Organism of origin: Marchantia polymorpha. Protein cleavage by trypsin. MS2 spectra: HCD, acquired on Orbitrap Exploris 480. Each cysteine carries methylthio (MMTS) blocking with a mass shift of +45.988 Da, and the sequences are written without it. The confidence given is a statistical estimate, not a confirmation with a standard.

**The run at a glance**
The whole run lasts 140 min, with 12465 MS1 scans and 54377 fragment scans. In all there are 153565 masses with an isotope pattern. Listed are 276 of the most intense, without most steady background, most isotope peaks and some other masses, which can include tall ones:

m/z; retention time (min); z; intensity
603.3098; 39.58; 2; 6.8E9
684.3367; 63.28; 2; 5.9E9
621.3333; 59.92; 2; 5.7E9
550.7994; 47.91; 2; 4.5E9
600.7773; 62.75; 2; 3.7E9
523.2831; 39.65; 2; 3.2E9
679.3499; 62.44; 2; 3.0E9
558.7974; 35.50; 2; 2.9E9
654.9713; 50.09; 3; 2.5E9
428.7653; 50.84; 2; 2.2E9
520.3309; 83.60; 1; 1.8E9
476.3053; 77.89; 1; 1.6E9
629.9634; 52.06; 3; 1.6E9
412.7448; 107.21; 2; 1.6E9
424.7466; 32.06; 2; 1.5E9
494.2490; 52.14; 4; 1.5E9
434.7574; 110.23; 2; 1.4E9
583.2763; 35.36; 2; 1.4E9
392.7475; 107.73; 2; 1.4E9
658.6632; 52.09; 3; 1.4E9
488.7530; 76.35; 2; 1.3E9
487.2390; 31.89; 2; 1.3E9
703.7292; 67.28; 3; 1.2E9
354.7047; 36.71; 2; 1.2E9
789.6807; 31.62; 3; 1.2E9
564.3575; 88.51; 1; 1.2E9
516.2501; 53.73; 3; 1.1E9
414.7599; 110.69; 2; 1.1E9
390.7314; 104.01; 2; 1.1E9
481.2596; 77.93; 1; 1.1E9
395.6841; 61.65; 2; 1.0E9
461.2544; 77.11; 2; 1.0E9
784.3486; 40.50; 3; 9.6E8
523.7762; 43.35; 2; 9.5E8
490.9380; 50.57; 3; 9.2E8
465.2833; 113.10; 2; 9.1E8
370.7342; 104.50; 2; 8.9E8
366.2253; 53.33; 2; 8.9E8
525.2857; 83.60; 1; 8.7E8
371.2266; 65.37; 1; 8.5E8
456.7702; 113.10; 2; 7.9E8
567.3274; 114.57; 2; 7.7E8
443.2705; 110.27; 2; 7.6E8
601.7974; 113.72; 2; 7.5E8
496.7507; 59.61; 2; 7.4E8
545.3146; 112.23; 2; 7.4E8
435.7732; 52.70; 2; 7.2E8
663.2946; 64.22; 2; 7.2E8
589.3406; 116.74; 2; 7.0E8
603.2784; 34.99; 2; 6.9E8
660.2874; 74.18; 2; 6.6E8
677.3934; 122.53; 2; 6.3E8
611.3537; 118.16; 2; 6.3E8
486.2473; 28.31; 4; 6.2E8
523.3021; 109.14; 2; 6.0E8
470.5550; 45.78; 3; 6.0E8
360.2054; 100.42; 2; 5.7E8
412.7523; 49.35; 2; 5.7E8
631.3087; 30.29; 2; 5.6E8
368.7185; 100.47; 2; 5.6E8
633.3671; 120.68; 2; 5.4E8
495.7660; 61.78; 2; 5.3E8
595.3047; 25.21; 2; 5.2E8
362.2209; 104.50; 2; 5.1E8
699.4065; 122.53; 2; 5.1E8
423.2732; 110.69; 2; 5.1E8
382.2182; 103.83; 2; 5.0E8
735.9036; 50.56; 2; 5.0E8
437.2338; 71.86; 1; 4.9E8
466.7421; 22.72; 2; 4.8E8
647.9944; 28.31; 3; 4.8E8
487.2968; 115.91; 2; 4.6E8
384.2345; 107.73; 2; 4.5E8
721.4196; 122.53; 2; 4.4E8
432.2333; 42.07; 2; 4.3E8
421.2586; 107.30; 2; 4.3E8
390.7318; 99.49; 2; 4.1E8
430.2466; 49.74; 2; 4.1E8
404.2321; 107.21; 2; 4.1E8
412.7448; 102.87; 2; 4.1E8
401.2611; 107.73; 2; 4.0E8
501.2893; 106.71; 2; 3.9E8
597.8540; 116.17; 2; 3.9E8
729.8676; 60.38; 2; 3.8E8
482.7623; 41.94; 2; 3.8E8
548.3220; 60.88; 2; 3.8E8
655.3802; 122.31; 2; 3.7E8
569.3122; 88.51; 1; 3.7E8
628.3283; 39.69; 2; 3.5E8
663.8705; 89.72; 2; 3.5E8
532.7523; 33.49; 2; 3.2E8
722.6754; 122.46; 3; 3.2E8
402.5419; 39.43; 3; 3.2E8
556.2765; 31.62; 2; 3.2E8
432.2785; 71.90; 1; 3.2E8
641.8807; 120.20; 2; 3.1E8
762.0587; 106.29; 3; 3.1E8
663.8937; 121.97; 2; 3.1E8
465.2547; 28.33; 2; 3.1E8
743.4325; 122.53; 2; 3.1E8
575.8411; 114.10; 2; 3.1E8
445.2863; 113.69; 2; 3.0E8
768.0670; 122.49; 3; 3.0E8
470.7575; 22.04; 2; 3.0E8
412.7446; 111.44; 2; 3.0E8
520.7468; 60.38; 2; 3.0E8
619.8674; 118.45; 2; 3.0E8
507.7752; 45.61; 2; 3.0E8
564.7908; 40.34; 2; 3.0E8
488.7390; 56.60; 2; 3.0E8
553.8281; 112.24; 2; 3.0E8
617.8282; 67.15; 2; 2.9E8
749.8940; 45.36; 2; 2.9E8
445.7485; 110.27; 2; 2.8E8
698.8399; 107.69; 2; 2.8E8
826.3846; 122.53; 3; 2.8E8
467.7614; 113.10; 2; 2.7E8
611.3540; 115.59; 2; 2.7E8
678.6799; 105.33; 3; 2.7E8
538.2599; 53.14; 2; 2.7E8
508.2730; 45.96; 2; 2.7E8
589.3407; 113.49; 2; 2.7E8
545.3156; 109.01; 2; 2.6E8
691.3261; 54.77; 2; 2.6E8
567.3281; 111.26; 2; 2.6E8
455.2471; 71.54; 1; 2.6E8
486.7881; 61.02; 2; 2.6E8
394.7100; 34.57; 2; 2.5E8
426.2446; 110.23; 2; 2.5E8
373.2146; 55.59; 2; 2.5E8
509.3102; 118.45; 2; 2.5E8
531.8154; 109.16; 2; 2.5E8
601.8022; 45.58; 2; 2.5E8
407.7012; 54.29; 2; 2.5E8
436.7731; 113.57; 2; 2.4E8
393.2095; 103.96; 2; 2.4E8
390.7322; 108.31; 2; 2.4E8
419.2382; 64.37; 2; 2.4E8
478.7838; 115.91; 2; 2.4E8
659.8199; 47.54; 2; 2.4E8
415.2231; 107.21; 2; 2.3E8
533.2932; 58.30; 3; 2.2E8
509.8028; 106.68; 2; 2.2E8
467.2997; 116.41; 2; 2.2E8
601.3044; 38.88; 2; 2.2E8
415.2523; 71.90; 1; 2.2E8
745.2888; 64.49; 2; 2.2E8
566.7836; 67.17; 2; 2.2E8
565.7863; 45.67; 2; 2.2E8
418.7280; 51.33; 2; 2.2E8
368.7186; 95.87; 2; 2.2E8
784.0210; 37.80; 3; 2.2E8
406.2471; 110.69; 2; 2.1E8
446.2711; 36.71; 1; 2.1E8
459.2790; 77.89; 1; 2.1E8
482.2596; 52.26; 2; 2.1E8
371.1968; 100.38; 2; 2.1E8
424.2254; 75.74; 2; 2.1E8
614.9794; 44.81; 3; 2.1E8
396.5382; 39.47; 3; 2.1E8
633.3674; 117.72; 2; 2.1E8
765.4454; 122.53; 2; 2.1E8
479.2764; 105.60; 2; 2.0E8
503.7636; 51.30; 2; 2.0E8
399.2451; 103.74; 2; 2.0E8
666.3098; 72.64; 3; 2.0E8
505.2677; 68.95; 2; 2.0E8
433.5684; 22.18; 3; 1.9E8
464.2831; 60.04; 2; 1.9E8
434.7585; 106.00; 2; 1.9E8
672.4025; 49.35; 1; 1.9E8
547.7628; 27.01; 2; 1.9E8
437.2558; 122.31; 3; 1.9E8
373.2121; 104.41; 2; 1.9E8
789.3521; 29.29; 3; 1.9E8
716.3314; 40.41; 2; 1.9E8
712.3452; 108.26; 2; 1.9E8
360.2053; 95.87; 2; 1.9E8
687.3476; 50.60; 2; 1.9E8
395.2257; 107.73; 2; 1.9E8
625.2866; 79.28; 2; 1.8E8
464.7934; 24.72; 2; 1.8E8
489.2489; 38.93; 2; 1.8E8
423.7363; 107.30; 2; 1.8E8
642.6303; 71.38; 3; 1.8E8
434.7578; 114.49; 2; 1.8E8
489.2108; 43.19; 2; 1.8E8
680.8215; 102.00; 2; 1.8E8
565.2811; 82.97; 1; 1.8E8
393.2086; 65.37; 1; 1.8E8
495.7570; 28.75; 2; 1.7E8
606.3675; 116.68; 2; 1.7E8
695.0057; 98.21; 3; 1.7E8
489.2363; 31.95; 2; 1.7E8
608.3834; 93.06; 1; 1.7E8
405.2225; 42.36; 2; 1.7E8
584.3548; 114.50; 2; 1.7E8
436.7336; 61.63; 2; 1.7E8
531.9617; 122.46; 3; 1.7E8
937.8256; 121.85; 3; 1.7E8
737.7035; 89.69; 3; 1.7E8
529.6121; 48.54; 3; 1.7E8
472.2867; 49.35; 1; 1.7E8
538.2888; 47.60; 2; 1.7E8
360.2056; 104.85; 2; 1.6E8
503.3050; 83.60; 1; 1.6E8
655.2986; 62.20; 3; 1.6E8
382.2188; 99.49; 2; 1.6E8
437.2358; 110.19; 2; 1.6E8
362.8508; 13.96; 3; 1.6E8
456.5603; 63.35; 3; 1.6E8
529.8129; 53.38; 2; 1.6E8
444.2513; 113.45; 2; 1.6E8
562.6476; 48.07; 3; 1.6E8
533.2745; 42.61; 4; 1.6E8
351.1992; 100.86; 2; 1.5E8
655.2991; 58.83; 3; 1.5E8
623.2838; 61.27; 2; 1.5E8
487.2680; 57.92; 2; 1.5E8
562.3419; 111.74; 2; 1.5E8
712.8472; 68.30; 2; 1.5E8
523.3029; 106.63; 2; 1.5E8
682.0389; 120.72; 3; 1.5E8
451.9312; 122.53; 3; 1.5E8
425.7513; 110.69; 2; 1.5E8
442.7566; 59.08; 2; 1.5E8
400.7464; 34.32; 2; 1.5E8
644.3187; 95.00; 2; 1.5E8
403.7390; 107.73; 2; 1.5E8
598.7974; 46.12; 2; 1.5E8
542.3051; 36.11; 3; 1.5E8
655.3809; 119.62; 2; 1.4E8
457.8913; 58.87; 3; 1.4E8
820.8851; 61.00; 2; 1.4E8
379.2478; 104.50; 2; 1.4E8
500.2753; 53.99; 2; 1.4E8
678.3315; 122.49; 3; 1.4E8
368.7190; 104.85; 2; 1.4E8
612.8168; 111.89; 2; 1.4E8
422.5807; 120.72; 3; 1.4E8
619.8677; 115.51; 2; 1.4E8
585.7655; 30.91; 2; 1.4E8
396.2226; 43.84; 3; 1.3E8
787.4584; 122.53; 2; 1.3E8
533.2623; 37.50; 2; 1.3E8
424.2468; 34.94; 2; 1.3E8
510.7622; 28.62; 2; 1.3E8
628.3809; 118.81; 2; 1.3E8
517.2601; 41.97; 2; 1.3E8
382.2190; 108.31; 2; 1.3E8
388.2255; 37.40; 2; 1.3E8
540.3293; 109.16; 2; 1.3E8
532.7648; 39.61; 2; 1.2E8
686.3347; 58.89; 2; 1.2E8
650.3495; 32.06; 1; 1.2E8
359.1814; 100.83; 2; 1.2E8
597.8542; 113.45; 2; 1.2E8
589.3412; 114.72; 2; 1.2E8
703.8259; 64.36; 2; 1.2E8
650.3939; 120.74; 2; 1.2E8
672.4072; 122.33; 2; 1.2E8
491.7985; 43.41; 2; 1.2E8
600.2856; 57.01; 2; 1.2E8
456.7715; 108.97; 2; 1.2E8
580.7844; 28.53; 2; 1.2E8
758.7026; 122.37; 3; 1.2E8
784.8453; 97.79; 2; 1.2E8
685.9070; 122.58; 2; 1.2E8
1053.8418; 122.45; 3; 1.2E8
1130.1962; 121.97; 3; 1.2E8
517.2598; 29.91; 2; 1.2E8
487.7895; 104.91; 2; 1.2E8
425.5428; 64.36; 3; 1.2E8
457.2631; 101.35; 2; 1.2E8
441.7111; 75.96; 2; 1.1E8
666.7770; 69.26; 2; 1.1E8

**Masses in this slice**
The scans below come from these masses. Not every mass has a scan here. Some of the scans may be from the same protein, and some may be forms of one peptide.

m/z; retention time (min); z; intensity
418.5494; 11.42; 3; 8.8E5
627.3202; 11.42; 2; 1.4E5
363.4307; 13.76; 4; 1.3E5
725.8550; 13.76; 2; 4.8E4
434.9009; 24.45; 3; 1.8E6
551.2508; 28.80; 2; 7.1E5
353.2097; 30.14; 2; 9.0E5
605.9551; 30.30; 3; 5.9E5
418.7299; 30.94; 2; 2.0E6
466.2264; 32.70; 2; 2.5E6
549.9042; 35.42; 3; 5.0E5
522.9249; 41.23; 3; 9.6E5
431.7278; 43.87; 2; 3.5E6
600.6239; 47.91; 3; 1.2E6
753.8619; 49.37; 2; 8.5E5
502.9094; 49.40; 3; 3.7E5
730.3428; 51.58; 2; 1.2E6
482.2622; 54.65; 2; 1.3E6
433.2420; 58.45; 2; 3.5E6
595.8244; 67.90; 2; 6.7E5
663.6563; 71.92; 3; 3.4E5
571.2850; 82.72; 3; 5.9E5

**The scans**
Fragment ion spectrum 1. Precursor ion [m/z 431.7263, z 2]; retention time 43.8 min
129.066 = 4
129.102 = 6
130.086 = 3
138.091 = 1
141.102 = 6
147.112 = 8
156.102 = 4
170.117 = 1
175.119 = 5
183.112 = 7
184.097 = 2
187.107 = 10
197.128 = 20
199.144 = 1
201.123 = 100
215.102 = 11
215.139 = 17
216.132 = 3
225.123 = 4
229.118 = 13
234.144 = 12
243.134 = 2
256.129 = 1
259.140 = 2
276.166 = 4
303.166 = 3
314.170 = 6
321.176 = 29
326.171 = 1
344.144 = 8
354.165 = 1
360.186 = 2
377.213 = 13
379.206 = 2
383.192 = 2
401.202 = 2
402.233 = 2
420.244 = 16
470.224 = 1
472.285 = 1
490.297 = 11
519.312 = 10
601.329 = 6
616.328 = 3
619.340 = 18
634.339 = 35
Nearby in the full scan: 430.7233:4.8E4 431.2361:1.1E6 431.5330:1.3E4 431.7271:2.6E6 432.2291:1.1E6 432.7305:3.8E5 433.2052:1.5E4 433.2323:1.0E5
Interpreted peaks: y1-H2O 129.102; y1-NH3 130.086; y1 147.112; internal VS 187.107; internal VV 199.144; a2 201.123; internal DV 215.102; y2-H2O 216.132; b2 229.118; y2 234.144; y3-H2O 303.166; internal DVV 314.170; y3 321.176; b3 344.144; internal DVVS 401.202; y4-H2O 402.233; y4 420.244; y5 519.312; y6-H2O 616.328; y6 634.339
Best candidate: DLDVVSSK [90%]
From: Uncharacterized protein (AXG93_938s1040, A0A176VRJ9)

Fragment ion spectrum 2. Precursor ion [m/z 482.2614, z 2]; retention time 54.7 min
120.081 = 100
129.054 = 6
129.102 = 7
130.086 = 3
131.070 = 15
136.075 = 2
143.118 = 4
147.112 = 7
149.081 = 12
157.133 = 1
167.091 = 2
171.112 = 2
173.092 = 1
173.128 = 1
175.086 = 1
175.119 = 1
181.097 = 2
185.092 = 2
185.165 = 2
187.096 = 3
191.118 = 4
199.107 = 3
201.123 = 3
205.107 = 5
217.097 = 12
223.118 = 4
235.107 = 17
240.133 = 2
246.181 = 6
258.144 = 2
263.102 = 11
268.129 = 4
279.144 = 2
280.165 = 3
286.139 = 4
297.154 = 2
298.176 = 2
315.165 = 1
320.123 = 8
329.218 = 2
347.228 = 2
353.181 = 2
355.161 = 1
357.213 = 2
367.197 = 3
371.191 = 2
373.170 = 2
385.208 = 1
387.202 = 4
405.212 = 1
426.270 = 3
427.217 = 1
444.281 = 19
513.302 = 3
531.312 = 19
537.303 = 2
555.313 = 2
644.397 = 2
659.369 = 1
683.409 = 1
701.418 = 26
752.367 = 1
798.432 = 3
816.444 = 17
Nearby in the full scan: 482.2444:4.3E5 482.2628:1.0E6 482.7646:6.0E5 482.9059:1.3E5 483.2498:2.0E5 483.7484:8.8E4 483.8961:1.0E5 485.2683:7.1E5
Interpreted peaks: Imm-F 120.081; y1-H2O 129.102; y1-NH3 130.086; internal GI-CO 143.118; y1 147.112; internal GI 171.112; internal IS-CO 173.128; internal PT-H2O 181.097; internal SP 185.092; internal PT 199.107; internal IS 201.123; a2 235.107; internal GIS-H2O 240.133; y2 246.181; internal GIS 258.144; b2 263.102; internal ISP-H2O 280.165; internal DGI 286.139; internal ISP 298.176; b3 320.123; y3-H2O 329.218; y3 347.228; internal DGIS 373.170; internal SPTV 385.208; y4-H2O 426.270; y4 444.281; y5-H2O 513.302; y5 531.312; y6 644.397; y7-H2O 683.409; y7 701.418; y8-H2O 798.432; y8 816.444
Best candidate: FDGISPTVK [99%]
From: Uncharacterized protein (AXG93_938s1040, A0A176VRJ9)

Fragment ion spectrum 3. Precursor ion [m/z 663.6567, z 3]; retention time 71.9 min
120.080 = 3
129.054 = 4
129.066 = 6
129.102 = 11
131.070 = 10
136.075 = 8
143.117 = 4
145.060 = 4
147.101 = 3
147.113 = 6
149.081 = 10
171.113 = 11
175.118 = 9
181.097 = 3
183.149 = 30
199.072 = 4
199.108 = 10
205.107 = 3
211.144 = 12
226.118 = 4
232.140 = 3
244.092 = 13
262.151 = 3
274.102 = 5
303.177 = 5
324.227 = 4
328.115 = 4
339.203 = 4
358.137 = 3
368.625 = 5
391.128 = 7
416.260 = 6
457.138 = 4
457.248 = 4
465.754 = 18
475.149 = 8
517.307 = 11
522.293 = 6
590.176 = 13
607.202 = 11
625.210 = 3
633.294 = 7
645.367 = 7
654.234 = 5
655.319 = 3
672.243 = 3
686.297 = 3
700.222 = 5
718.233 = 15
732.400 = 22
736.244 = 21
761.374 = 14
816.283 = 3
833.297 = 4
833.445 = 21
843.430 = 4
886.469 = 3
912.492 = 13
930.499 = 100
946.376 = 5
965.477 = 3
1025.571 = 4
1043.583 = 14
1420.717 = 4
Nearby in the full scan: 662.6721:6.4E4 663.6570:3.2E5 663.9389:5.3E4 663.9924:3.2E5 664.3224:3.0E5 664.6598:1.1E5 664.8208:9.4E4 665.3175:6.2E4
Interpreted peaks: internal AG 129.066; internal PT-CO 171.113; y1 175.118; internal PT-H2O 181.097; internal PI-CO 183.149; b2-H2O 199.072; internal PT 199.108; internal PI 211.144; internal QP 226.118; y2 232.140; internal DQ 244.092; y3 303.177; internal PIL 324.227; b3-H2O 328.115; internal QPI 339.203; internal M[Oxidation]DQ 391.128; y4 416.260; y9(2+) 465.754; b4-H2O 475.149; y5 517.307; y10(2+) 522.293; b5-H2O 590.176; y6 645.367; b6-CH4SO 672.243; b6-H2O 718.233; y7 732.400; b6 736.244; b7 833.297; y8 833.445; y9-H2O 912.492; y9 930.499; b8 946.376; y10-H2O 1025.571; y10 1043.583
Best candidate: ESEM[Oxidation]DQPILPTSQTIAGR [99%]
From: Uncharacterized protein (AXG93_938s1040, A0A176VRJ9)

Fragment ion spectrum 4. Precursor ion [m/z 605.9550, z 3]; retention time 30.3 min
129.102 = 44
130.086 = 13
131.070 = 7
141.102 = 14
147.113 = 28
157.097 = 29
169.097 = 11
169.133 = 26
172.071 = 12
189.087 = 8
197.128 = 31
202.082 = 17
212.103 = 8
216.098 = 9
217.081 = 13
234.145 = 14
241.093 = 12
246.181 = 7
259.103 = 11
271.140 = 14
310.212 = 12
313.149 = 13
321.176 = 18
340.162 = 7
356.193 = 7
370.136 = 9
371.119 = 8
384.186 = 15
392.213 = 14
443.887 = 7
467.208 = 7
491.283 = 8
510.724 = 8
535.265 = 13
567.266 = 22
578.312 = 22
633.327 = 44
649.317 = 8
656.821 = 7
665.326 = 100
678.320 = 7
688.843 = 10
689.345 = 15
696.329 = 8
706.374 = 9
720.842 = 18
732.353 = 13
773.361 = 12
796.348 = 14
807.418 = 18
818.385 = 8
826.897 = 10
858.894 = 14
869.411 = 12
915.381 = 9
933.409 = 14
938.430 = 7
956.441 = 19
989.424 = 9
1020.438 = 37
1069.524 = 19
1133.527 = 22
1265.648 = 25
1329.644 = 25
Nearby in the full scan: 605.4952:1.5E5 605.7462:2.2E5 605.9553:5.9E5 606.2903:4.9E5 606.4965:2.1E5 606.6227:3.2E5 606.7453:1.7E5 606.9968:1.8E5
Interpreted peaks: a2 129.102; y1-NH3 130.086; y1 147.113; b2 157.097; internal PV-CO 169.133; internal GN 172.071; internal SE-CO 189.087; internal PV 197.128; internal NS 202.082; internal SE 217.081; y2 234.145; internal GNS-H2O 241.093; internal GNS 259.103; b3 271.140; internal PVL 310.212; y3 321.176; b4-H2O 340.162; y4 392.213; y8(2+) 467.208; y9(2+) 510.724; y10-CH4SO(2+) 535.265; y10(2+) 567.266; y12-CH4SO(2+) 633.327; y6 649.317; y12(2+) 665.326; y13-H2O(2+) 720.842; y7-CH4SO 732.353; y14(2+) 773.361; y7 796.348; y16-CH4SO(2+) 826.897; y16(2+) 858.894; y8-CH4SO 869.411; y8 933.409; y9-CH4SO 956.441; y9 1020.438; y10-CH4SO 1069.524; y10 1133.527; y12-CH4SO 1265.648; y12 1329.644
Best candidate: VGNSEPVLSHM[Oxidation]QEASSK [99%]
From: Uncharacterized protein (AXG93_938s1040, A0A176VRJ9)

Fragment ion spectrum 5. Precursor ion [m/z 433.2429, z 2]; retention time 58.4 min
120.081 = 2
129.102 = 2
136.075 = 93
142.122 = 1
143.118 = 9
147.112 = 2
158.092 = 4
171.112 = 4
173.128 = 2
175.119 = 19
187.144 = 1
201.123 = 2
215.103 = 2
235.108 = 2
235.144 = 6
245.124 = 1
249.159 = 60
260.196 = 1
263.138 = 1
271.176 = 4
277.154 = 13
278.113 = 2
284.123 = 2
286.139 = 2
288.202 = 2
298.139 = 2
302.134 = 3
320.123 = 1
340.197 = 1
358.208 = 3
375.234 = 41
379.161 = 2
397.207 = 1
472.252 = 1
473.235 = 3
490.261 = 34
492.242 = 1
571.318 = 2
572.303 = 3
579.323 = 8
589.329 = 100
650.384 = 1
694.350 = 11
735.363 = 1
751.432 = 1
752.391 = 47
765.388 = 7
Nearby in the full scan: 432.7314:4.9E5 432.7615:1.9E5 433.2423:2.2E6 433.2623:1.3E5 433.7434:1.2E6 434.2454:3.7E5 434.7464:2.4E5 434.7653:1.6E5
Interpreted peaks: Imm-Y 136.075; y1-NH3 158.092; internal SL-CO 173.128; y1 175.119; internal SL 201.123; internal VD 215.103; internal YV-CO 235.144; a2 249.159; internal YV 263.138; y2-NH3 271.176; b2 277.154; internal VDS-H2O 284.123; y2 288.202; internal VDS 302.134; b3-H2O 358.208; y3 375.234; y4-H2O 472.252; b4-H2O 473.235; y4 490.261; y5-H2O 571.318; y5-NH3 572.303; y5 589.329; y6-NH3 735.363; y6 752.391
Best candidate: LYVDSLR [99%]
From: Uncharacterized protein (AXG93_938s1040, A0A176VRJ9)
Further peaks fit a co-eluting peptide: VADFGLSR (2+), giving b2 171.112; b3 286.139; y5 579.323; y6 694.350; y7 765.388

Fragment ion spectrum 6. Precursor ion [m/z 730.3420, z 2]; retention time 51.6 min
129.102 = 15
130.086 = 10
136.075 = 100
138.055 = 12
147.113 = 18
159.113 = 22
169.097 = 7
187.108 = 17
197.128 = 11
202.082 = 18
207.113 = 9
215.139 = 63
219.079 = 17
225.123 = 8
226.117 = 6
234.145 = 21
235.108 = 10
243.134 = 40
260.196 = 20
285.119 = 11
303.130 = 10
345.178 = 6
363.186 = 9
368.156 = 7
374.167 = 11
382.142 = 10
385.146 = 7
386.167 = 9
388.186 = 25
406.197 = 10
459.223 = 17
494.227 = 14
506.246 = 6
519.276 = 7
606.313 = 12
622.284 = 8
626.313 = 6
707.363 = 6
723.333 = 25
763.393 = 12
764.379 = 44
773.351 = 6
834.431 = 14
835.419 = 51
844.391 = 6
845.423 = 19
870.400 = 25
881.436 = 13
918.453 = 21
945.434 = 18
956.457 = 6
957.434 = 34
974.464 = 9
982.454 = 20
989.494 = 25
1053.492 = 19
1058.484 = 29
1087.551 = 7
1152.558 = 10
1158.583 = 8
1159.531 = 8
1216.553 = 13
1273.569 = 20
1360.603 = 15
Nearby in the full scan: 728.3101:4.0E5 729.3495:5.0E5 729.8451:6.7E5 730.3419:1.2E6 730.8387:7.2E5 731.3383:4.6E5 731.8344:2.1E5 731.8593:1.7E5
Interpreted peaks: y1-H2O 129.102; y1-NH3 130.086; y1 147.113; a2 159.113; b2-H2O 169.097; b2 187.108; internal SGG 202.082; b3-H2O 226.117; y2 234.145; internal SGGT 303.130; y3-H2O 345.178; y3 363.186; y4 494.227; y5 622.284; y6 723.333; y7 870.400; y8 957.434; y9 1058.484; y10 1159.531; y11 1216.553; y12 1273.569; y13 1360.603
Best candidate: VSGGTTSFTQMESK [99%]
From: Uncharacterized protein (AXG93_938s1040, A0A176VRJ9)

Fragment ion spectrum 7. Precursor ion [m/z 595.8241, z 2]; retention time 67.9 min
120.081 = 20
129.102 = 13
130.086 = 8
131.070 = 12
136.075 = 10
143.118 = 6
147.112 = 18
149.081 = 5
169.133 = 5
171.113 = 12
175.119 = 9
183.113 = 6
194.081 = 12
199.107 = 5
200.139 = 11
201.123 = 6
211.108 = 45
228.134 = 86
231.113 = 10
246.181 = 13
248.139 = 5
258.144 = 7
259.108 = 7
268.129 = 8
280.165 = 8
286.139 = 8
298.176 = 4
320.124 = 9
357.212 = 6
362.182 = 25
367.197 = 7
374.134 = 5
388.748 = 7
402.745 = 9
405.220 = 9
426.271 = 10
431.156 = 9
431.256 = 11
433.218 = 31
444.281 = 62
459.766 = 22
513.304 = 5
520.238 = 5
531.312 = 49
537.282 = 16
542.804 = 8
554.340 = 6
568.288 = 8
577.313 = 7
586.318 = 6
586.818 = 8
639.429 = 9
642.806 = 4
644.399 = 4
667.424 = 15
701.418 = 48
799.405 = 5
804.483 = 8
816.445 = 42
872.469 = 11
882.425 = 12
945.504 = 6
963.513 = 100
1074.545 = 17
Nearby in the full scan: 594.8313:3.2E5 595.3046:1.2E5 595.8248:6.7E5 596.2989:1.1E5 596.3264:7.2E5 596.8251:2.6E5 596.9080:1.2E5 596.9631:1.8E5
Against scan 2, this peptide measures about 227.13 Da heavier. Shared peaks include that scan's y1, y2, y4, y5, y6, y7 and y8.
Interpreted peaks: Imm-F 120.081; y1-H2O 129.102; y1-NH3 130.086; internal GI-CO 143.118; y1 147.112; internal GI 171.113; internal IS-H2O 183.113; internal PT 199.107; a2 200.139; internal IS 201.123; b2-NH3 211.108; b2 228.134; y2 246.181; internal GIS 258.144; internal ISP-H2O 280.165; internal DGI 286.139; internal ISP 298.176; internal FDG 320.124; y4-H2O 426.271; y4 444.281; y5-H2O 513.304; y5 531.312; y10-H2O(2+) 537.282; precursor-H2O(2+) 586.818; y6 644.399; y7 701.418; y8 816.445; y9-H2O 945.504; y9 963.513; y10-NH3 1074.545
Best candidate: VQFDGISPTVK [99%]
From: Uncharacterized protein (AXG93_938s1040, A0A176VRJ9)

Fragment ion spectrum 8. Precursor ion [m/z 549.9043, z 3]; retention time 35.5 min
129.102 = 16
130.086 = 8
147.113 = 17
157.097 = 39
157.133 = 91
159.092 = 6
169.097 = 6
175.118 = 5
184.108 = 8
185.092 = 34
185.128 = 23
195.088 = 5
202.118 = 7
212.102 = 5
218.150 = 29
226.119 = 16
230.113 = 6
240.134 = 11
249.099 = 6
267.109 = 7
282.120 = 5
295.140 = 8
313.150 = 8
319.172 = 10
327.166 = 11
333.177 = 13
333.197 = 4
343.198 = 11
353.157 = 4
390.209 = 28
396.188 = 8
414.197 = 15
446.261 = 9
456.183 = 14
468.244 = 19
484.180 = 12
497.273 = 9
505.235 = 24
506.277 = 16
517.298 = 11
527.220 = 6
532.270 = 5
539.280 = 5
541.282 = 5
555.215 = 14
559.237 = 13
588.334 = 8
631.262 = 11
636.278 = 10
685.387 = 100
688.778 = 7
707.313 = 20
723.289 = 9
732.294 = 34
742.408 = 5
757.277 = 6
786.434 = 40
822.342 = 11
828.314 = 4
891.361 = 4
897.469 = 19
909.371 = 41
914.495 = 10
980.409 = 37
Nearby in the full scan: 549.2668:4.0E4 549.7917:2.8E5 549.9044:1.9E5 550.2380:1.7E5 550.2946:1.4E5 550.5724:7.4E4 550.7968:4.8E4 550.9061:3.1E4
Interpreted peaks: a2 157.133; y1 175.118; b2 185.128; internal SGH 282.120; y3 319.172; internal SGHA 353.157; y4 390.209; y5 505.235; y11(2+) 559.237; y13(2+) 631.262; y6 636.278; y14(2+) 688.778; y7 707.313; y15-H2O(2+) 723.289; y15(2+) 732.294; y8 822.342; y9-H2O 891.361; y9 909.371; y10 980.409
Best candidate: ALSDSGHASDAMDASGR [99%]
From: Uncharacterized protein (AXG93_938s1040, A0A176VRJ9)
Further peaks fit a co-eluting peptide: SPQTPAAIDAK (2+), giving y1 147.113; b2 185.092; y2 218.150; b3 313.150; y3 333.177; b4 414.197; y4 446.261; y5 517.298; y6 588.334; y7 685.387; y8 786.434; y9 914.495

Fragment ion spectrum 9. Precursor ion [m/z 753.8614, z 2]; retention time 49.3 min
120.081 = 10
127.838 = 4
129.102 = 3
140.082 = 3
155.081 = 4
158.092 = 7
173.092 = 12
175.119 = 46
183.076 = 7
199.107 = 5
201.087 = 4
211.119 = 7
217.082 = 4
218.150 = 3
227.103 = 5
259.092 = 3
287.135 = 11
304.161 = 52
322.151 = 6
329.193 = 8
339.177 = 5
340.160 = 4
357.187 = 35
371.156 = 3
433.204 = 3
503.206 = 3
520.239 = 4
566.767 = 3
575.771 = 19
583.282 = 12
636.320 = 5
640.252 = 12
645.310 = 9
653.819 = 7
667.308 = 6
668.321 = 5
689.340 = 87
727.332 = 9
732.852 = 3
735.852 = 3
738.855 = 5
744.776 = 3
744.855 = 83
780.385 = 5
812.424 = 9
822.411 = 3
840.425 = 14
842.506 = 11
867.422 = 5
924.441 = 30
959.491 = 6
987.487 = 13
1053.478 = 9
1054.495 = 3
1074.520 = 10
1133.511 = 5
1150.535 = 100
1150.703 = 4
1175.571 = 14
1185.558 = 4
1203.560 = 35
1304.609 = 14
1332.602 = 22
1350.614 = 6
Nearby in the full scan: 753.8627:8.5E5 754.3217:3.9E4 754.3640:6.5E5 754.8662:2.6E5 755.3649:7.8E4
Interpreted peaks: Imm-F 120.081; y1-NH3 158.092; a2 173.092; y1 175.119; b2-H2O 183.076; internal PE-CO 199.107; b2 201.087; internal SE 217.082; internal PE 227.103; internal EE 259.092; y2-NH3 287.135; y2 304.161; a3 329.193; b3-H2O 339.177; b3-NH3 340.160; b3 357.187; internal PEGS 371.156; y3 433.204; y4-NH3 503.206; y4 520.239; y10-H2O(2+) 566.767; y10(2+) 575.771; b5 583.282; y11-NH3(2+) 645.310; y11(2+) 653.819; y5 667.308; y12(2+) 689.340; b7 727.332; precursor-H2O(2+) 744.855; y6 780.385; a8 812.424; b8-H2O 822.411; b8 840.425; y7 867.422; y8 924.441; a9 959.491; b9 987.487; y9 1053.478; b10 1074.520; y10-NH3 1133.511; y10 1150.535; a11 1175.571; b11-H2O 1185.558; b11 1203.560; a12 1304.609; b12 1332.602
Best candidate: EARPEGSIFSEER [99%]
From: Uncharacterized protein (AXG93_938s1040, A0A176VRJ9)

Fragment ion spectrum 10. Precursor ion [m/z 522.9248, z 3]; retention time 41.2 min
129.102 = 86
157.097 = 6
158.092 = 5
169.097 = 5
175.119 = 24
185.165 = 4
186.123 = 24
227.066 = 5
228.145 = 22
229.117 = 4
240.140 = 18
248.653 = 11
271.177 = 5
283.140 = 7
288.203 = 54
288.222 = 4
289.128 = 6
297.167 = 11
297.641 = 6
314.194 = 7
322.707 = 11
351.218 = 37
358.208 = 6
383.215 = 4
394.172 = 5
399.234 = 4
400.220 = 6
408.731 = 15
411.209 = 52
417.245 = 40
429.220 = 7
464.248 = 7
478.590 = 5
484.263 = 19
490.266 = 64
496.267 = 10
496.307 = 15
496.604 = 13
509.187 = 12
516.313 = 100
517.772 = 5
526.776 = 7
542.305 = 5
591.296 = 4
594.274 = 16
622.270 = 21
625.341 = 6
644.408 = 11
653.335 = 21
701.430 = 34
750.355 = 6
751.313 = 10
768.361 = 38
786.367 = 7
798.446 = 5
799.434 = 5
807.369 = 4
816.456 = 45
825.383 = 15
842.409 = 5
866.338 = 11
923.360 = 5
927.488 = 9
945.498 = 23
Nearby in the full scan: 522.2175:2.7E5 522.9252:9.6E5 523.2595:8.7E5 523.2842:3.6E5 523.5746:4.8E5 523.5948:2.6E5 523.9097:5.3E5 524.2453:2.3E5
Interpreted peaks: y1-NH3 158.092; y1 175.119; internal GK 186.123; b2 228.145; internal VE 229.117; y2-NH3 271.177; y2 288.203; b3-H3PO4 297.167; y5-NH3(2+) 314.194; y5(2+) 322.707; y6(2+) 351.218; y3-H2O 399.234; y3-NH3 400.220; y7(2+) 408.731; b4-H3PO4 411.209; y3 417.245; y8-H2O(2+) 464.248; precursor-H3PO4(3+) 490.266; b4 509.187; y4 516.313; b10-H3PO4(2+) 526.776; b11-H3PO4(2+) 591.296; a5 594.274; b5 622.270; y5 644.408; b6-H3PO4 653.335; y6 701.430; b6 751.313; b7-H3PO4 768.361; y7-H2O 798.446; y7-NH3 799.434; y7 816.456; b8-H3PO4 825.383; b7 866.338; b8 923.360; y8-H2O 927.488; y8 945.498
Best candidate: RAS[Phospho]NIEDGKVELR [99%]
From: Uncharacterized protein (AXG93_938s1040, A0A176VRJ9)

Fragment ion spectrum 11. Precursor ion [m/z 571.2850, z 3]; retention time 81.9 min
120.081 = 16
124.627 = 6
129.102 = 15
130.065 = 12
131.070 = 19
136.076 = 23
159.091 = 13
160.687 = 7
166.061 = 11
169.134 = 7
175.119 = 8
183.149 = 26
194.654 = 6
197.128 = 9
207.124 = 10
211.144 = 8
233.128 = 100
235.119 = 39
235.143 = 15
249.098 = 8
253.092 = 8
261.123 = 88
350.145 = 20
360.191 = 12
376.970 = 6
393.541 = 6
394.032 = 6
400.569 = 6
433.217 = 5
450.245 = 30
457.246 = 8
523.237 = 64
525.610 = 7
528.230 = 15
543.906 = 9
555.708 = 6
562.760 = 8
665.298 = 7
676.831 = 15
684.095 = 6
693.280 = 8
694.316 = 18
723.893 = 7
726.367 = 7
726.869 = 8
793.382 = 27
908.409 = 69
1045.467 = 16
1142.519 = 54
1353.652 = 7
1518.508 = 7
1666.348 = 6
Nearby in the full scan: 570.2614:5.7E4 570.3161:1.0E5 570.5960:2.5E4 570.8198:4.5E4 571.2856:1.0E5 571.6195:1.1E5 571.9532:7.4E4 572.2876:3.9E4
Interpreted peaks: Imm-F 120.081; Imm-Y 136.076; internal VP-CO 169.134; y1 175.119; internal PL-CO 183.149; internal VP 197.128; internal PH-CO 207.124; internal PL 211.144; a2 233.128; internal PH 235.119; internal HD 253.092; b2 261.123; internal PHD 350.145; b3 360.191; y4-NH3 433.217; y4 450.245; b4 457.246; y9(2+) 523.237; y10-H2O(2+) 562.760; y12(2+) 676.831; internal PHDVED 693.280; y6 694.316; y13(2+) 726.367; y13(2+) 13C 726.869; y7 793.382; y8 908.409; y9 1045.467; y10 1142.519
Best candidate: PYVPLPHDVEDFGAR [99%]
From: Uncharacterized protein (AXG93_938s1040, A0A176VRJ9)

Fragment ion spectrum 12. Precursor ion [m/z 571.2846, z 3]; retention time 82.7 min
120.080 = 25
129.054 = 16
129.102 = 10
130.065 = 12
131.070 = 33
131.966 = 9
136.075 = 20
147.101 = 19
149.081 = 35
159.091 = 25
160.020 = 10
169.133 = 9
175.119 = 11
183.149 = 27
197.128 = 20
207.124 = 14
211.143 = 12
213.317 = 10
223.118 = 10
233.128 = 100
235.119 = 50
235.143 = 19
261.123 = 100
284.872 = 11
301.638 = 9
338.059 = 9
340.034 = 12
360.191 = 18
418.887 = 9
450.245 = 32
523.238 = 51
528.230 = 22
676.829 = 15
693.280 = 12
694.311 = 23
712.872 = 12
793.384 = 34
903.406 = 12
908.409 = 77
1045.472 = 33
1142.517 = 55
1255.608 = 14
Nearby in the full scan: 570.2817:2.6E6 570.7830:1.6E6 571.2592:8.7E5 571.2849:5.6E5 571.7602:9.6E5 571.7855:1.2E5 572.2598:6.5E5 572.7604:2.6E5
The same precursor as scan 11. The peaks in common include that scan's y4, y6, y7, y8, y9, y9(2+), y10 and y12(2+).
Interpreted peaks: Imm-F 120.080; Imm-Y 136.075; internal VP-CO 169.133; y1 175.119; internal PL-CO 183.149; internal VP 197.128; internal PH-CO 207.124; internal PL 211.143; a2 233.128; internal PH 235.119; b2 261.123; b3 360.191; y4 450.245; y9(2+) 523.238; y12(2+) 676.829; internal PHDVED 693.280; y6 694.311; y7 793.384; y8 908.409; y9 1045.472; y10 1142.517; y11 1255.608
Best candidate: PYVPLPHDVEDFGAR [99%]
From: Uncharacterized protein (AXG93_938s1040, A0A176VRJ9)

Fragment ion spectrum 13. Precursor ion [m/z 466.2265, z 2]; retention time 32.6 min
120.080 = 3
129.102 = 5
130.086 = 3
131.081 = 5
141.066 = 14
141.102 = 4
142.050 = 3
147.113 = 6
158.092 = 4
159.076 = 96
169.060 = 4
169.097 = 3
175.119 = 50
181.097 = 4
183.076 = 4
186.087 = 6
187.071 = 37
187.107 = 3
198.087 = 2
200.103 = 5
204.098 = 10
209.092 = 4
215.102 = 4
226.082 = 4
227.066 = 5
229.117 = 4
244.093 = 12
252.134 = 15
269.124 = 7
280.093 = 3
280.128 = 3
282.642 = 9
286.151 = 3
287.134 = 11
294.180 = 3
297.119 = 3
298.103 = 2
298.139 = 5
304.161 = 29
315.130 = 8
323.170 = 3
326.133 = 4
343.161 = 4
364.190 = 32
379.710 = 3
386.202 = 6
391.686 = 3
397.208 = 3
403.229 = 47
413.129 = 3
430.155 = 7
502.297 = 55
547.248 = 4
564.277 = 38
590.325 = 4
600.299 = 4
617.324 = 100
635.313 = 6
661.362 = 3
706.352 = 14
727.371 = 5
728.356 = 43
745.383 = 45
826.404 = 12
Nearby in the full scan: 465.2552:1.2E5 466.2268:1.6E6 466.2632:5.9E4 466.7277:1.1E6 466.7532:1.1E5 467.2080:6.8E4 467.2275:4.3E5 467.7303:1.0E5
Interpreted peaks: y1-NH3 158.092; a2 159.076; b2-H2O 169.060; y1 175.119; b2 187.071; internal DV-CO 187.107; internal AQ 200.103; internal DV 215.102; internal VE 229.117; internal QD 244.093; y2-H2O 286.151; a3 287.134; b3-H2O 297.119; b3-NH3 298.103; y2 304.161; b3 315.130; internal QDV 343.161; y6-H2O(2+) 364.190; y3-NH3 386.202; y3 403.229; b4-NH3 413.129; b4 430.155; y4 502.297; y5-NH3 600.299; y5 617.324; y6-H2O 727.371; y6-NH3 728.356; y6 745.383
Best candidate: DAQDVVER [99%]
From: Uncharacterized protein (AXG93_938s1040, A0A176VRJ9)

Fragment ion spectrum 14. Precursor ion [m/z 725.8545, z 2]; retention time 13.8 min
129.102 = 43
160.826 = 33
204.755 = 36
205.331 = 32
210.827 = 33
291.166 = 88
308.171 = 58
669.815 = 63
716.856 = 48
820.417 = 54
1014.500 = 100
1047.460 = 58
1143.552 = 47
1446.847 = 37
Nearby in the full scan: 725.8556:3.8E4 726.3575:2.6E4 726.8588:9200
Interpreted peaks: y1-H2O 129.102; y3 291.166; b3 308.171; precursor-H2O(2+) 716.856; y9 820.417; y11 1014.500; b11 1047.460; y12 1143.552
Best candidate: LGHEGHSGSGQLGSK [90%]
From: Uncharacterized protein (AXG93_938s1040, A0A176VRJ9)

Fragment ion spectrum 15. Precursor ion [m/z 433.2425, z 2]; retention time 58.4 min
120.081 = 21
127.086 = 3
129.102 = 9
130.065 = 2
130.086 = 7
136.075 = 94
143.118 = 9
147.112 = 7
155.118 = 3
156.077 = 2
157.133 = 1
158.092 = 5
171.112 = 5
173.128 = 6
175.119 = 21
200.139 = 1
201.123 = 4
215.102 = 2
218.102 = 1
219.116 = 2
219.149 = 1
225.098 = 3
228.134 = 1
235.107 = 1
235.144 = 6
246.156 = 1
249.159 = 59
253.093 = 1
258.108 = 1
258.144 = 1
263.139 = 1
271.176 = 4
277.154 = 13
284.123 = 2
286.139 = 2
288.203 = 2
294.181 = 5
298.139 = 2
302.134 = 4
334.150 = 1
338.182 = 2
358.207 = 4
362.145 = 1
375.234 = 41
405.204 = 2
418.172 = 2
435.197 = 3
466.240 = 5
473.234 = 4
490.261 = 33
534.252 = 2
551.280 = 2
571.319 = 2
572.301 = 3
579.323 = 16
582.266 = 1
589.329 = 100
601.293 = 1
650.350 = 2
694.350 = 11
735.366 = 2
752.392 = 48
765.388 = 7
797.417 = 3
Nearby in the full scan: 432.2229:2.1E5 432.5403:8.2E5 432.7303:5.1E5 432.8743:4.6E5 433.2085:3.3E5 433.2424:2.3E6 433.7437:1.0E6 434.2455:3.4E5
Same precursor as scan 5 and at about the same time. The peaks in common include that scan's b2, y1, y2, y3, y4, y5 and y6.
Interpreted peaks: Imm-Y 136.075; y1-NH3 158.092; internal SL-CO 173.128; y1 175.119; internal SL 201.123; internal VD 215.102; internal YV-CO 235.144; a2 249.159; internal YV 263.139; y2-NH3 271.176; b2 277.154; internal VDS-H2O 284.123; y2 288.203; internal VDS 302.134; y3 375.234; b4-H2O 473.234; y4 490.261; y5-H2O 571.319; y5-NH3 572.301; y5 589.329; y6-NH3 735.366; y6 752.392
Best candidate: LYVDSLR [99%]
From: Uncharacterized protein (AXG93_938s1040, A0A176VRJ9)
Further peaks fit a co-eluting peptide: VADFGLSR (2+), giving b2 171.112; b3 286.139; y5 579.323; y6 694.350; y7 765.388

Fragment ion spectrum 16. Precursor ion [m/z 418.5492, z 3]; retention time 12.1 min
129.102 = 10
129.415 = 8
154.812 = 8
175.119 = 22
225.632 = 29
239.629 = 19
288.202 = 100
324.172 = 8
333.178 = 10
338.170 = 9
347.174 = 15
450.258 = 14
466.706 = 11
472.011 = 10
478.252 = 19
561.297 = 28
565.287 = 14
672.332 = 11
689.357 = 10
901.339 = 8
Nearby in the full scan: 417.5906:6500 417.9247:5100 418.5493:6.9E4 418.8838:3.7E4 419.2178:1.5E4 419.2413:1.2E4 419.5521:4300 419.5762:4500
Interpreted peaks: y1 175.119; b4(2+) 239.629; y2 288.202; b6-H2O(2+) 338.170; b6(2+) 347.174; a4 450.258; b4 478.252; y5 561.297; b5 565.287; y6-NH3 672.332; y6 689.357
Best candidate: RPSHSQASDIR [99%]
From: Uncharacterized protein (AXG93_938s1040, A0A176VRJ9)

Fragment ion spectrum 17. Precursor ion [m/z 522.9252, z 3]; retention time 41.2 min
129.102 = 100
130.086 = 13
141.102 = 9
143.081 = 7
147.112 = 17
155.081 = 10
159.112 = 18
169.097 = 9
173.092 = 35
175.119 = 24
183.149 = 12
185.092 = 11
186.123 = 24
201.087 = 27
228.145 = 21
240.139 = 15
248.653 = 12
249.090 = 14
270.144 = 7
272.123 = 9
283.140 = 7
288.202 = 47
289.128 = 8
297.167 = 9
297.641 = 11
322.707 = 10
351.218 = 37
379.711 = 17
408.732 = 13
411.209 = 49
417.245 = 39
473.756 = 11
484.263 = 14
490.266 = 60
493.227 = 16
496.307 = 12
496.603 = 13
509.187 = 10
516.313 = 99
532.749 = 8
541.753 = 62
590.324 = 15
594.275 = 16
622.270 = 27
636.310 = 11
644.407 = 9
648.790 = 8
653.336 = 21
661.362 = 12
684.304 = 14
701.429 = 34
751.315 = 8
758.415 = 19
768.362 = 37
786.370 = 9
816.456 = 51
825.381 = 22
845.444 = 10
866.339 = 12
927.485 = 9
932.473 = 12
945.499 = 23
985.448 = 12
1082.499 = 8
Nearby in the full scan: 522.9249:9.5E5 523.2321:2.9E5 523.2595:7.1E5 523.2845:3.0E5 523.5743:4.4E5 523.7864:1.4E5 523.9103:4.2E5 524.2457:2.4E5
The same precursor as scan 10 and at about the same time. The peaks in common include scan 10's y4, y5, y5(2+), y6, y6(2+), y7, y7(2+) and y8.
Interpreted peaks: y1 175.119; internal GK 186.123; b2 228.145; y2 288.202; b3-H3PO4 297.167; y5(2+) 322.707; y6(2+) 351.218; y7(2+) 408.732; b4-H3PO4 411.209; y3 417.245; precursor-H3PO4(3+) 490.266; b4 509.187; y4 516.313; a5 594.275; b5 622.270; y5 644.407; b6-H3PO4 653.336; y6 701.429; b6 751.315; b7-H3PO4 768.362; y7 816.456; b8-H3PO4 825.381; b7 866.339; y8-H2O 927.485; y8 945.499
Best candidate: RAS[Phospho]NIEDGKVELR [98%]
From: Uncharacterized protein (AXG93_938s1040, A0A176VRJ9)

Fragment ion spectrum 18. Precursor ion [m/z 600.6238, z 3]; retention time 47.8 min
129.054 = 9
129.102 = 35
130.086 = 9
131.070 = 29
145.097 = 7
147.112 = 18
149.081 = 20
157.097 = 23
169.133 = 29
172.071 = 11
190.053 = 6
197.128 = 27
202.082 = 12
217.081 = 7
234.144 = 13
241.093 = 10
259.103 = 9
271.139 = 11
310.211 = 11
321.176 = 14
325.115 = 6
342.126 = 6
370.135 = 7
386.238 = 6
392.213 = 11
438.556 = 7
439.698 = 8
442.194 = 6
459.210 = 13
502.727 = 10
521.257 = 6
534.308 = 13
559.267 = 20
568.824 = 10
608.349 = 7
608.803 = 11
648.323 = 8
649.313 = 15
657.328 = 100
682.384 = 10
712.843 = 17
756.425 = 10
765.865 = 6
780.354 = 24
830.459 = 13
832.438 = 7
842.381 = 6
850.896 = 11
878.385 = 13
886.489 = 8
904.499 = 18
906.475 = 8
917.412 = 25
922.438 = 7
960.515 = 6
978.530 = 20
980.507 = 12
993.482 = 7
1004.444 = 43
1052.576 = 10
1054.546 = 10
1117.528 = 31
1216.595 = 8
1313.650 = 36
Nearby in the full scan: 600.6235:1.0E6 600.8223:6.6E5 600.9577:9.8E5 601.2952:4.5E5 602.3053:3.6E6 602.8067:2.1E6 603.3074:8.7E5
Compared with scan 4, this peptide measures about 15.99 Da lighter. The peaks in common include that scan's b2, b3, y1, y2, y3, y4 and y6. Shifted by that mass, divided by the ion's charge: that scan's y7 to 780.354, y8 to 917.412, y8(2+) to 459.210, y9 to 1004.444, y9(2+) to 502.727.
Interpreted peaks: a2 129.102; y1-NH3 130.086; y1 147.112; b2 157.097; internal PV-CO 169.133; internal GN 172.071; internal PV 197.128; internal NS 202.082; internal SE 217.081; y2 234.144; internal GNS-H2O 241.093; internal GNS 259.103; b3 271.139; internal PVL 310.211; y3 321.176; y4 392.213; y8(2+) 459.210; y9(2+) 502.727; y5 521.257; y10(2+) 559.267; y11(2+) 608.803; y12-H2O(2+) 648.323; y6 649.313; y12(2+) 657.328; y13-H2O(2+) 712.843; y7 780.354; y16-NH3(2+) 842.381; y16(2+) 850.896; y8 917.412; y9 1004.444; y10 1117.528; y11 1216.595; y12 1313.650
Best candidate: VGNSEPVLSHMQEASSK [99%]
From: Uncharacterized protein (AXG93_938s1040, A0A176VRJ9)

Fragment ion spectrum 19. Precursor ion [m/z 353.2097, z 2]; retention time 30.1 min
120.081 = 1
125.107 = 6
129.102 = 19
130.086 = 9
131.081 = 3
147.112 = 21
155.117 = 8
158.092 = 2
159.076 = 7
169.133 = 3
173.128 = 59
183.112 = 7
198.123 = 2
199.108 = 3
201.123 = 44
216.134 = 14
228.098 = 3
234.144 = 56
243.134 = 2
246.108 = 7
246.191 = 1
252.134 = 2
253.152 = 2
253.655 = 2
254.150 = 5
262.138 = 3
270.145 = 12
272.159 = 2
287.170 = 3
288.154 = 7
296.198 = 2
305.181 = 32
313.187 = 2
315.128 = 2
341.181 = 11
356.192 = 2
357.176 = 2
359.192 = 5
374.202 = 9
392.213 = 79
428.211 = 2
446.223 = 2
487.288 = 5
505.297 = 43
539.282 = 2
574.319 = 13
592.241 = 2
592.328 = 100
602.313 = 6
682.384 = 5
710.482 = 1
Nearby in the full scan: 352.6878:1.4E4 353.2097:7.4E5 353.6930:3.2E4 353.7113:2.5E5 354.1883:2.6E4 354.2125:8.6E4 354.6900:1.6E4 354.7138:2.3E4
Interpreted peaks: y1-H2O 129.102; y1-NH3 130.086; internal SA-CO 131.081; y1 147.112; internal SA 159.076; a2 173.128; b2-H2O 183.112; b2 201.123; y2-H2O 216.134; internal SAS-H2O 228.098; y2 234.144; internal SAS 246.108; y5(2+) 253.152; internal ISA-H2O 254.150; internal ISA 272.159; y3-H2O 287.170; y3-NH3 288.154; b3-H2O 296.198; y3 305.181; internal SISA 359.192; y4-H2O 374.202; y4 392.213; y5-H2O 487.288; y5 505.297; y6-H2O 574.319; y6 592.328
Best candidate: LSISASK [99%]
From: Uncharacterized protein (AXG93_938s1040, A0A176VRJ9)

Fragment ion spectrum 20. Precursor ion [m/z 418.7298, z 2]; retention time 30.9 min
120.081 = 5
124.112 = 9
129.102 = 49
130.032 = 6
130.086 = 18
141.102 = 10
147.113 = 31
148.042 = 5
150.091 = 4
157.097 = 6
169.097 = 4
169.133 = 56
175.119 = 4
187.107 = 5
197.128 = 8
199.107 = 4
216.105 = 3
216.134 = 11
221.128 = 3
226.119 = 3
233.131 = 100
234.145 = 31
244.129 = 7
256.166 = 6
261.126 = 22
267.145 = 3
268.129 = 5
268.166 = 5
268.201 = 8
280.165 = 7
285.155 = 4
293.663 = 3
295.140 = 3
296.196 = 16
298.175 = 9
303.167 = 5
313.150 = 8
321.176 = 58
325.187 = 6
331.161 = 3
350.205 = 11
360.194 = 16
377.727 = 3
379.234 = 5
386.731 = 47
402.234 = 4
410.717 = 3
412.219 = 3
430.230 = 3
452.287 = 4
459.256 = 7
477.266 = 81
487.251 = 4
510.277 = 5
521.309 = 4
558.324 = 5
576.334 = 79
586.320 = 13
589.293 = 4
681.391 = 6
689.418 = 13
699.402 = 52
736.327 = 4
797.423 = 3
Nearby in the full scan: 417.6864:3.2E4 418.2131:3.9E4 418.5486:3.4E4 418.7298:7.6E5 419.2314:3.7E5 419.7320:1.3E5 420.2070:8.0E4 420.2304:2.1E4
Interpreted peaks: y1-H2O 129.102; y1-NH3 130.086; y1 147.113; internal VG 157.097; internal VS-H2O 169.097; internal VS 187.107; b2-CH4SO 197.128; y2-H2O 216.134; internal GVS-H2O 226.119; a2 233.131; y2 234.145; internal GVS 244.129; internal VGV 256.166; b2 261.126; b3-CH4SO 296.196; y3-H2O 303.167; y3 321.176; internal GVSS 331.161; b3 360.194; precursor-CH4SO(2+) 386.731; y4-H2O 402.234; b5-CH4SO 452.287; y5-H2O 459.256; y5 477.266; y6-H2O 558.324; y6 576.334; y7 689.418
Best candidate: M[Oxidation]LVGVSSK [99%]
From: Uncharacterized protein (AXG93_938s1040, A0A176VRJ9)

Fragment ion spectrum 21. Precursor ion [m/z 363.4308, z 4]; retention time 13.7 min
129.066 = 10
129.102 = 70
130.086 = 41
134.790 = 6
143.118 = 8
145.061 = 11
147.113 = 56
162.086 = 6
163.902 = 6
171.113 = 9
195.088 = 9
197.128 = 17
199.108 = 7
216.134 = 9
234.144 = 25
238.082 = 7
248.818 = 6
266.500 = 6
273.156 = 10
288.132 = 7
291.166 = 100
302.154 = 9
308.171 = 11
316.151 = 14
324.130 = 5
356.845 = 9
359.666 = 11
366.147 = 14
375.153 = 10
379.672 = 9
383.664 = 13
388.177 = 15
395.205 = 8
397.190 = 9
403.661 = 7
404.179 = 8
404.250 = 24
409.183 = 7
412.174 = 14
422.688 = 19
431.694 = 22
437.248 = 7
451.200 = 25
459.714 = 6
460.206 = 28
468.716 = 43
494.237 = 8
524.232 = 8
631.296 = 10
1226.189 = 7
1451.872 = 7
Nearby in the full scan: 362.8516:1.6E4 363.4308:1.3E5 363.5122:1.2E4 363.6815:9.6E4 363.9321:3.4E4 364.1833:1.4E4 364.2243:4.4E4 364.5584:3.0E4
Interpreted peaks: y1-H2O 129.102; y1-NH3 130.086; a2 143.118; internal SG 145.061; y1 147.113; b2 171.113; internal GH 195.088; y2-H2O 216.134; y2 234.144; y3-H2O 273.156; b9(3+) 288.132; y3 291.166; b3 308.171; b6(2+) 316.151; internal GHE 324.130; b7(2+) 359.666; b8(2+) 388.177; y4 404.250; b9-H2O(2+) 422.688; b9(2+) 431.694; b10-H2O(2+) 451.200; b10(2+) 460.206; b5 494.237; b11(2+) 524.232; b6 631.296
Best candidate: LGHEGHSGSGQLGSK [99%]
From: Uncharacterized protein (AXG93_938s1040, A0A176VRJ9)

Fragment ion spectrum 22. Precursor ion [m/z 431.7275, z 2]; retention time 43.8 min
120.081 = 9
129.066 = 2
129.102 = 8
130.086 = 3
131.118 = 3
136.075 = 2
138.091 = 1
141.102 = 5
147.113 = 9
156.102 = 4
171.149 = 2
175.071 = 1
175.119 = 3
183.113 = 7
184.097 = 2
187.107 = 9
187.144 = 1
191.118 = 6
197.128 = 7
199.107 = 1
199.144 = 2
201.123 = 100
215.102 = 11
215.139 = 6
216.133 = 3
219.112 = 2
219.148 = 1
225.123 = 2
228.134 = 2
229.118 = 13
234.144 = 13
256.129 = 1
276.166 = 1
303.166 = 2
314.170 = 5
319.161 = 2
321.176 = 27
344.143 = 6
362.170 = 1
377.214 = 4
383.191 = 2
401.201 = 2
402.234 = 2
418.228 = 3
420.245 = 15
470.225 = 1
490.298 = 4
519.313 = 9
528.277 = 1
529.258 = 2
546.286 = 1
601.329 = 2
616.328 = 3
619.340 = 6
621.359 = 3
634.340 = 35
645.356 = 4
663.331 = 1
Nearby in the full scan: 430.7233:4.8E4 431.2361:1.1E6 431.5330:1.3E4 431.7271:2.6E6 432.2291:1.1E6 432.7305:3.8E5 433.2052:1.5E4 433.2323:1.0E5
The same precursor as scan 1 and at about the same time. Recurring here: scan 1's b2, b3, y1, y2, y3, y4, y5 and y6.
Interpreted peaks: y1-H2O 129.102; y1-NH3 130.086; y1 147.113; internal VV-CO 171.149; internal SS 175.071; internal VS 187.107; internal VV 199.144; a2 201.123; internal DV 215.102; y2-H2O 216.133; b2 229.118; y2 234.144; y3-H2O 303.166; internal DVV 314.170; y3 321.176; b3 344.143; internal DVVS 401.201; y4-H2O 402.234; y4 420.245; y5 519.313; y6-H2O 616.328; y6 634.340
Best candidate: DLDVVSSK [99%]
From: Uncharacterized protein (AXG93_938s1040, A0A176VRJ9)

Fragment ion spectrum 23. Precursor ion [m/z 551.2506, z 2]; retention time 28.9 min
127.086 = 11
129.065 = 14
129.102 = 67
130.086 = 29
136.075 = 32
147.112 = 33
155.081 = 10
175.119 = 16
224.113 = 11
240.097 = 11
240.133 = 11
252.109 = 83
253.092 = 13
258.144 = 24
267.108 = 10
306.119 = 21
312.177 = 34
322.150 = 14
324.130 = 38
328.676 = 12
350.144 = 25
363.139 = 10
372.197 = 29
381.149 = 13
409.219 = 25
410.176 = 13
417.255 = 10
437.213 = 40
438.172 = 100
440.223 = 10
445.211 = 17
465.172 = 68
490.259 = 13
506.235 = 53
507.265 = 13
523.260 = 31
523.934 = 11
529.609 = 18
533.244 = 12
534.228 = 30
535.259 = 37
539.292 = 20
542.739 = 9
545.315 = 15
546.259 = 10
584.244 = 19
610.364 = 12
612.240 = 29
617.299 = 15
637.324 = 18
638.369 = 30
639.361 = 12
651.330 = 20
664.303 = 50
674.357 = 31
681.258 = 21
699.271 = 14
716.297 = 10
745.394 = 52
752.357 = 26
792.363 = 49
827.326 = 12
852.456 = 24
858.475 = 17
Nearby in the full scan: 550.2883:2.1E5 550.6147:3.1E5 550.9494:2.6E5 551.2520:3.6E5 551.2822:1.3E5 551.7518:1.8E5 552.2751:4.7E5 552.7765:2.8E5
Interpreted peaks: y1-H2O 129.102; y1-NH3 130.086; y1 147.112; y2-NH3 258.144; a3 322.150; b3 350.144; y7(2+) 445.211; b4 465.172; y4 490.259; precursor-NH3(2+) 542.739; a5 584.244; b5 612.240; y5 637.324; b6-H2O 681.258; b6 699.271; y6 752.357; b7 827.326
Best candidate: [Gln->pyro-Glu]-QTHDFSQQK [99%]
From: Uncharacterized protein (AXG93_938s1040, A0A176VRJ9)

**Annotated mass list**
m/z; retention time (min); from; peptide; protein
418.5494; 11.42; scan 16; RPSHSQASDIR; Uncharacterized protein (A0A176VRJ9)
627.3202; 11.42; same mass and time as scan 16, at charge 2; RPSHSQASDIR; Uncharacterized protein (A0A176VRJ9)
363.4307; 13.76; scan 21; LGHEGHSGSGQLGSK; Uncharacterized protein (A0A176VRJ9)
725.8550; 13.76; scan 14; LGHEGHSGSGQLGSK; Uncharacterized protein (A0A176VRJ9)
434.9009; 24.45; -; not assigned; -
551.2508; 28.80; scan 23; [Gln->pyro-Glu]-QTHDFSQQK; Uncharacterized protein (A0A176VRJ9)
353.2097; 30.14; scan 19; LSISASK; Uncharacterized protein (A0A176VRJ9)
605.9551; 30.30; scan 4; VGNSEPVLSHM[Oxidation]QEASSK; Uncharacterized protein (A0A176VRJ9)
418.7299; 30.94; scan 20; M[Oxidation]LVGVSSK; Uncharacterized protein (A0A176VRJ9)
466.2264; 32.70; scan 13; DAQDVVER; Uncharacterized protein (A0A176VRJ9)
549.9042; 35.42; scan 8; ALSDSGHASDAMDASGR; Uncharacterized protein (A0A176VRJ9)
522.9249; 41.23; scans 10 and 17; RAS[Phospho]NIEDGKVELR; Uncharacterized protein (A0A176VRJ9)
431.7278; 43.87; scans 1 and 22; DLDVVSSK; Uncharacterized protein (A0A176VRJ9)
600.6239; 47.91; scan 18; VGNSEPVLSHMQEASSK; Uncharacterized protein (A0A176VRJ9)
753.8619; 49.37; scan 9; EARPEGSIFSEER; Uncharacterized protein (A0A176VRJ9)
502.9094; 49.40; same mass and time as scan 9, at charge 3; EARPEGSIFSEER; Uncharacterized protein (A0A176VRJ9)
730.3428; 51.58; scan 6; VSGGTTSFTQMESK; Uncharacterized protein (A0A176VRJ9)
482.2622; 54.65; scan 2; FDGISPTVK; Uncharacterized protein (A0A176VRJ9)
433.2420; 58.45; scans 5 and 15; LYVDSLR; Uncharacterized protein (A0A176VRJ9)
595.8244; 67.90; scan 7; VQFDGISPTVK; Uncharacterized protein (A0A176VRJ9)
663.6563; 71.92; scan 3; ESEM[Oxidation]DQPILPTSQTIAGR; Uncharacterized protein (A0A176VRJ9)
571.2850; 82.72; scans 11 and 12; PYVPLPHDVEDFGAR; Uncharacterized protein (A0A176VRJ9)

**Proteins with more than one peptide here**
- Scans 1, 2, 3, 4, 5, 6, 7, 8, 9, 10, 11, 12, 13, 14, 15, 16, 17, 18, 19, 20, 21, 22 and 23: 17 peptides of Uncharacterized protein (AXG93_938s1040, A0A176VRJ9). These scans cover residues 206-212, 335-351, 632-644, 683-697, 799-807, 810-823, 834-850, 910-927, 1090-1100, 1110-1117, 1345-1370, 1461-1468, 1564-1576 and 1617-1631 of its 3161 residues.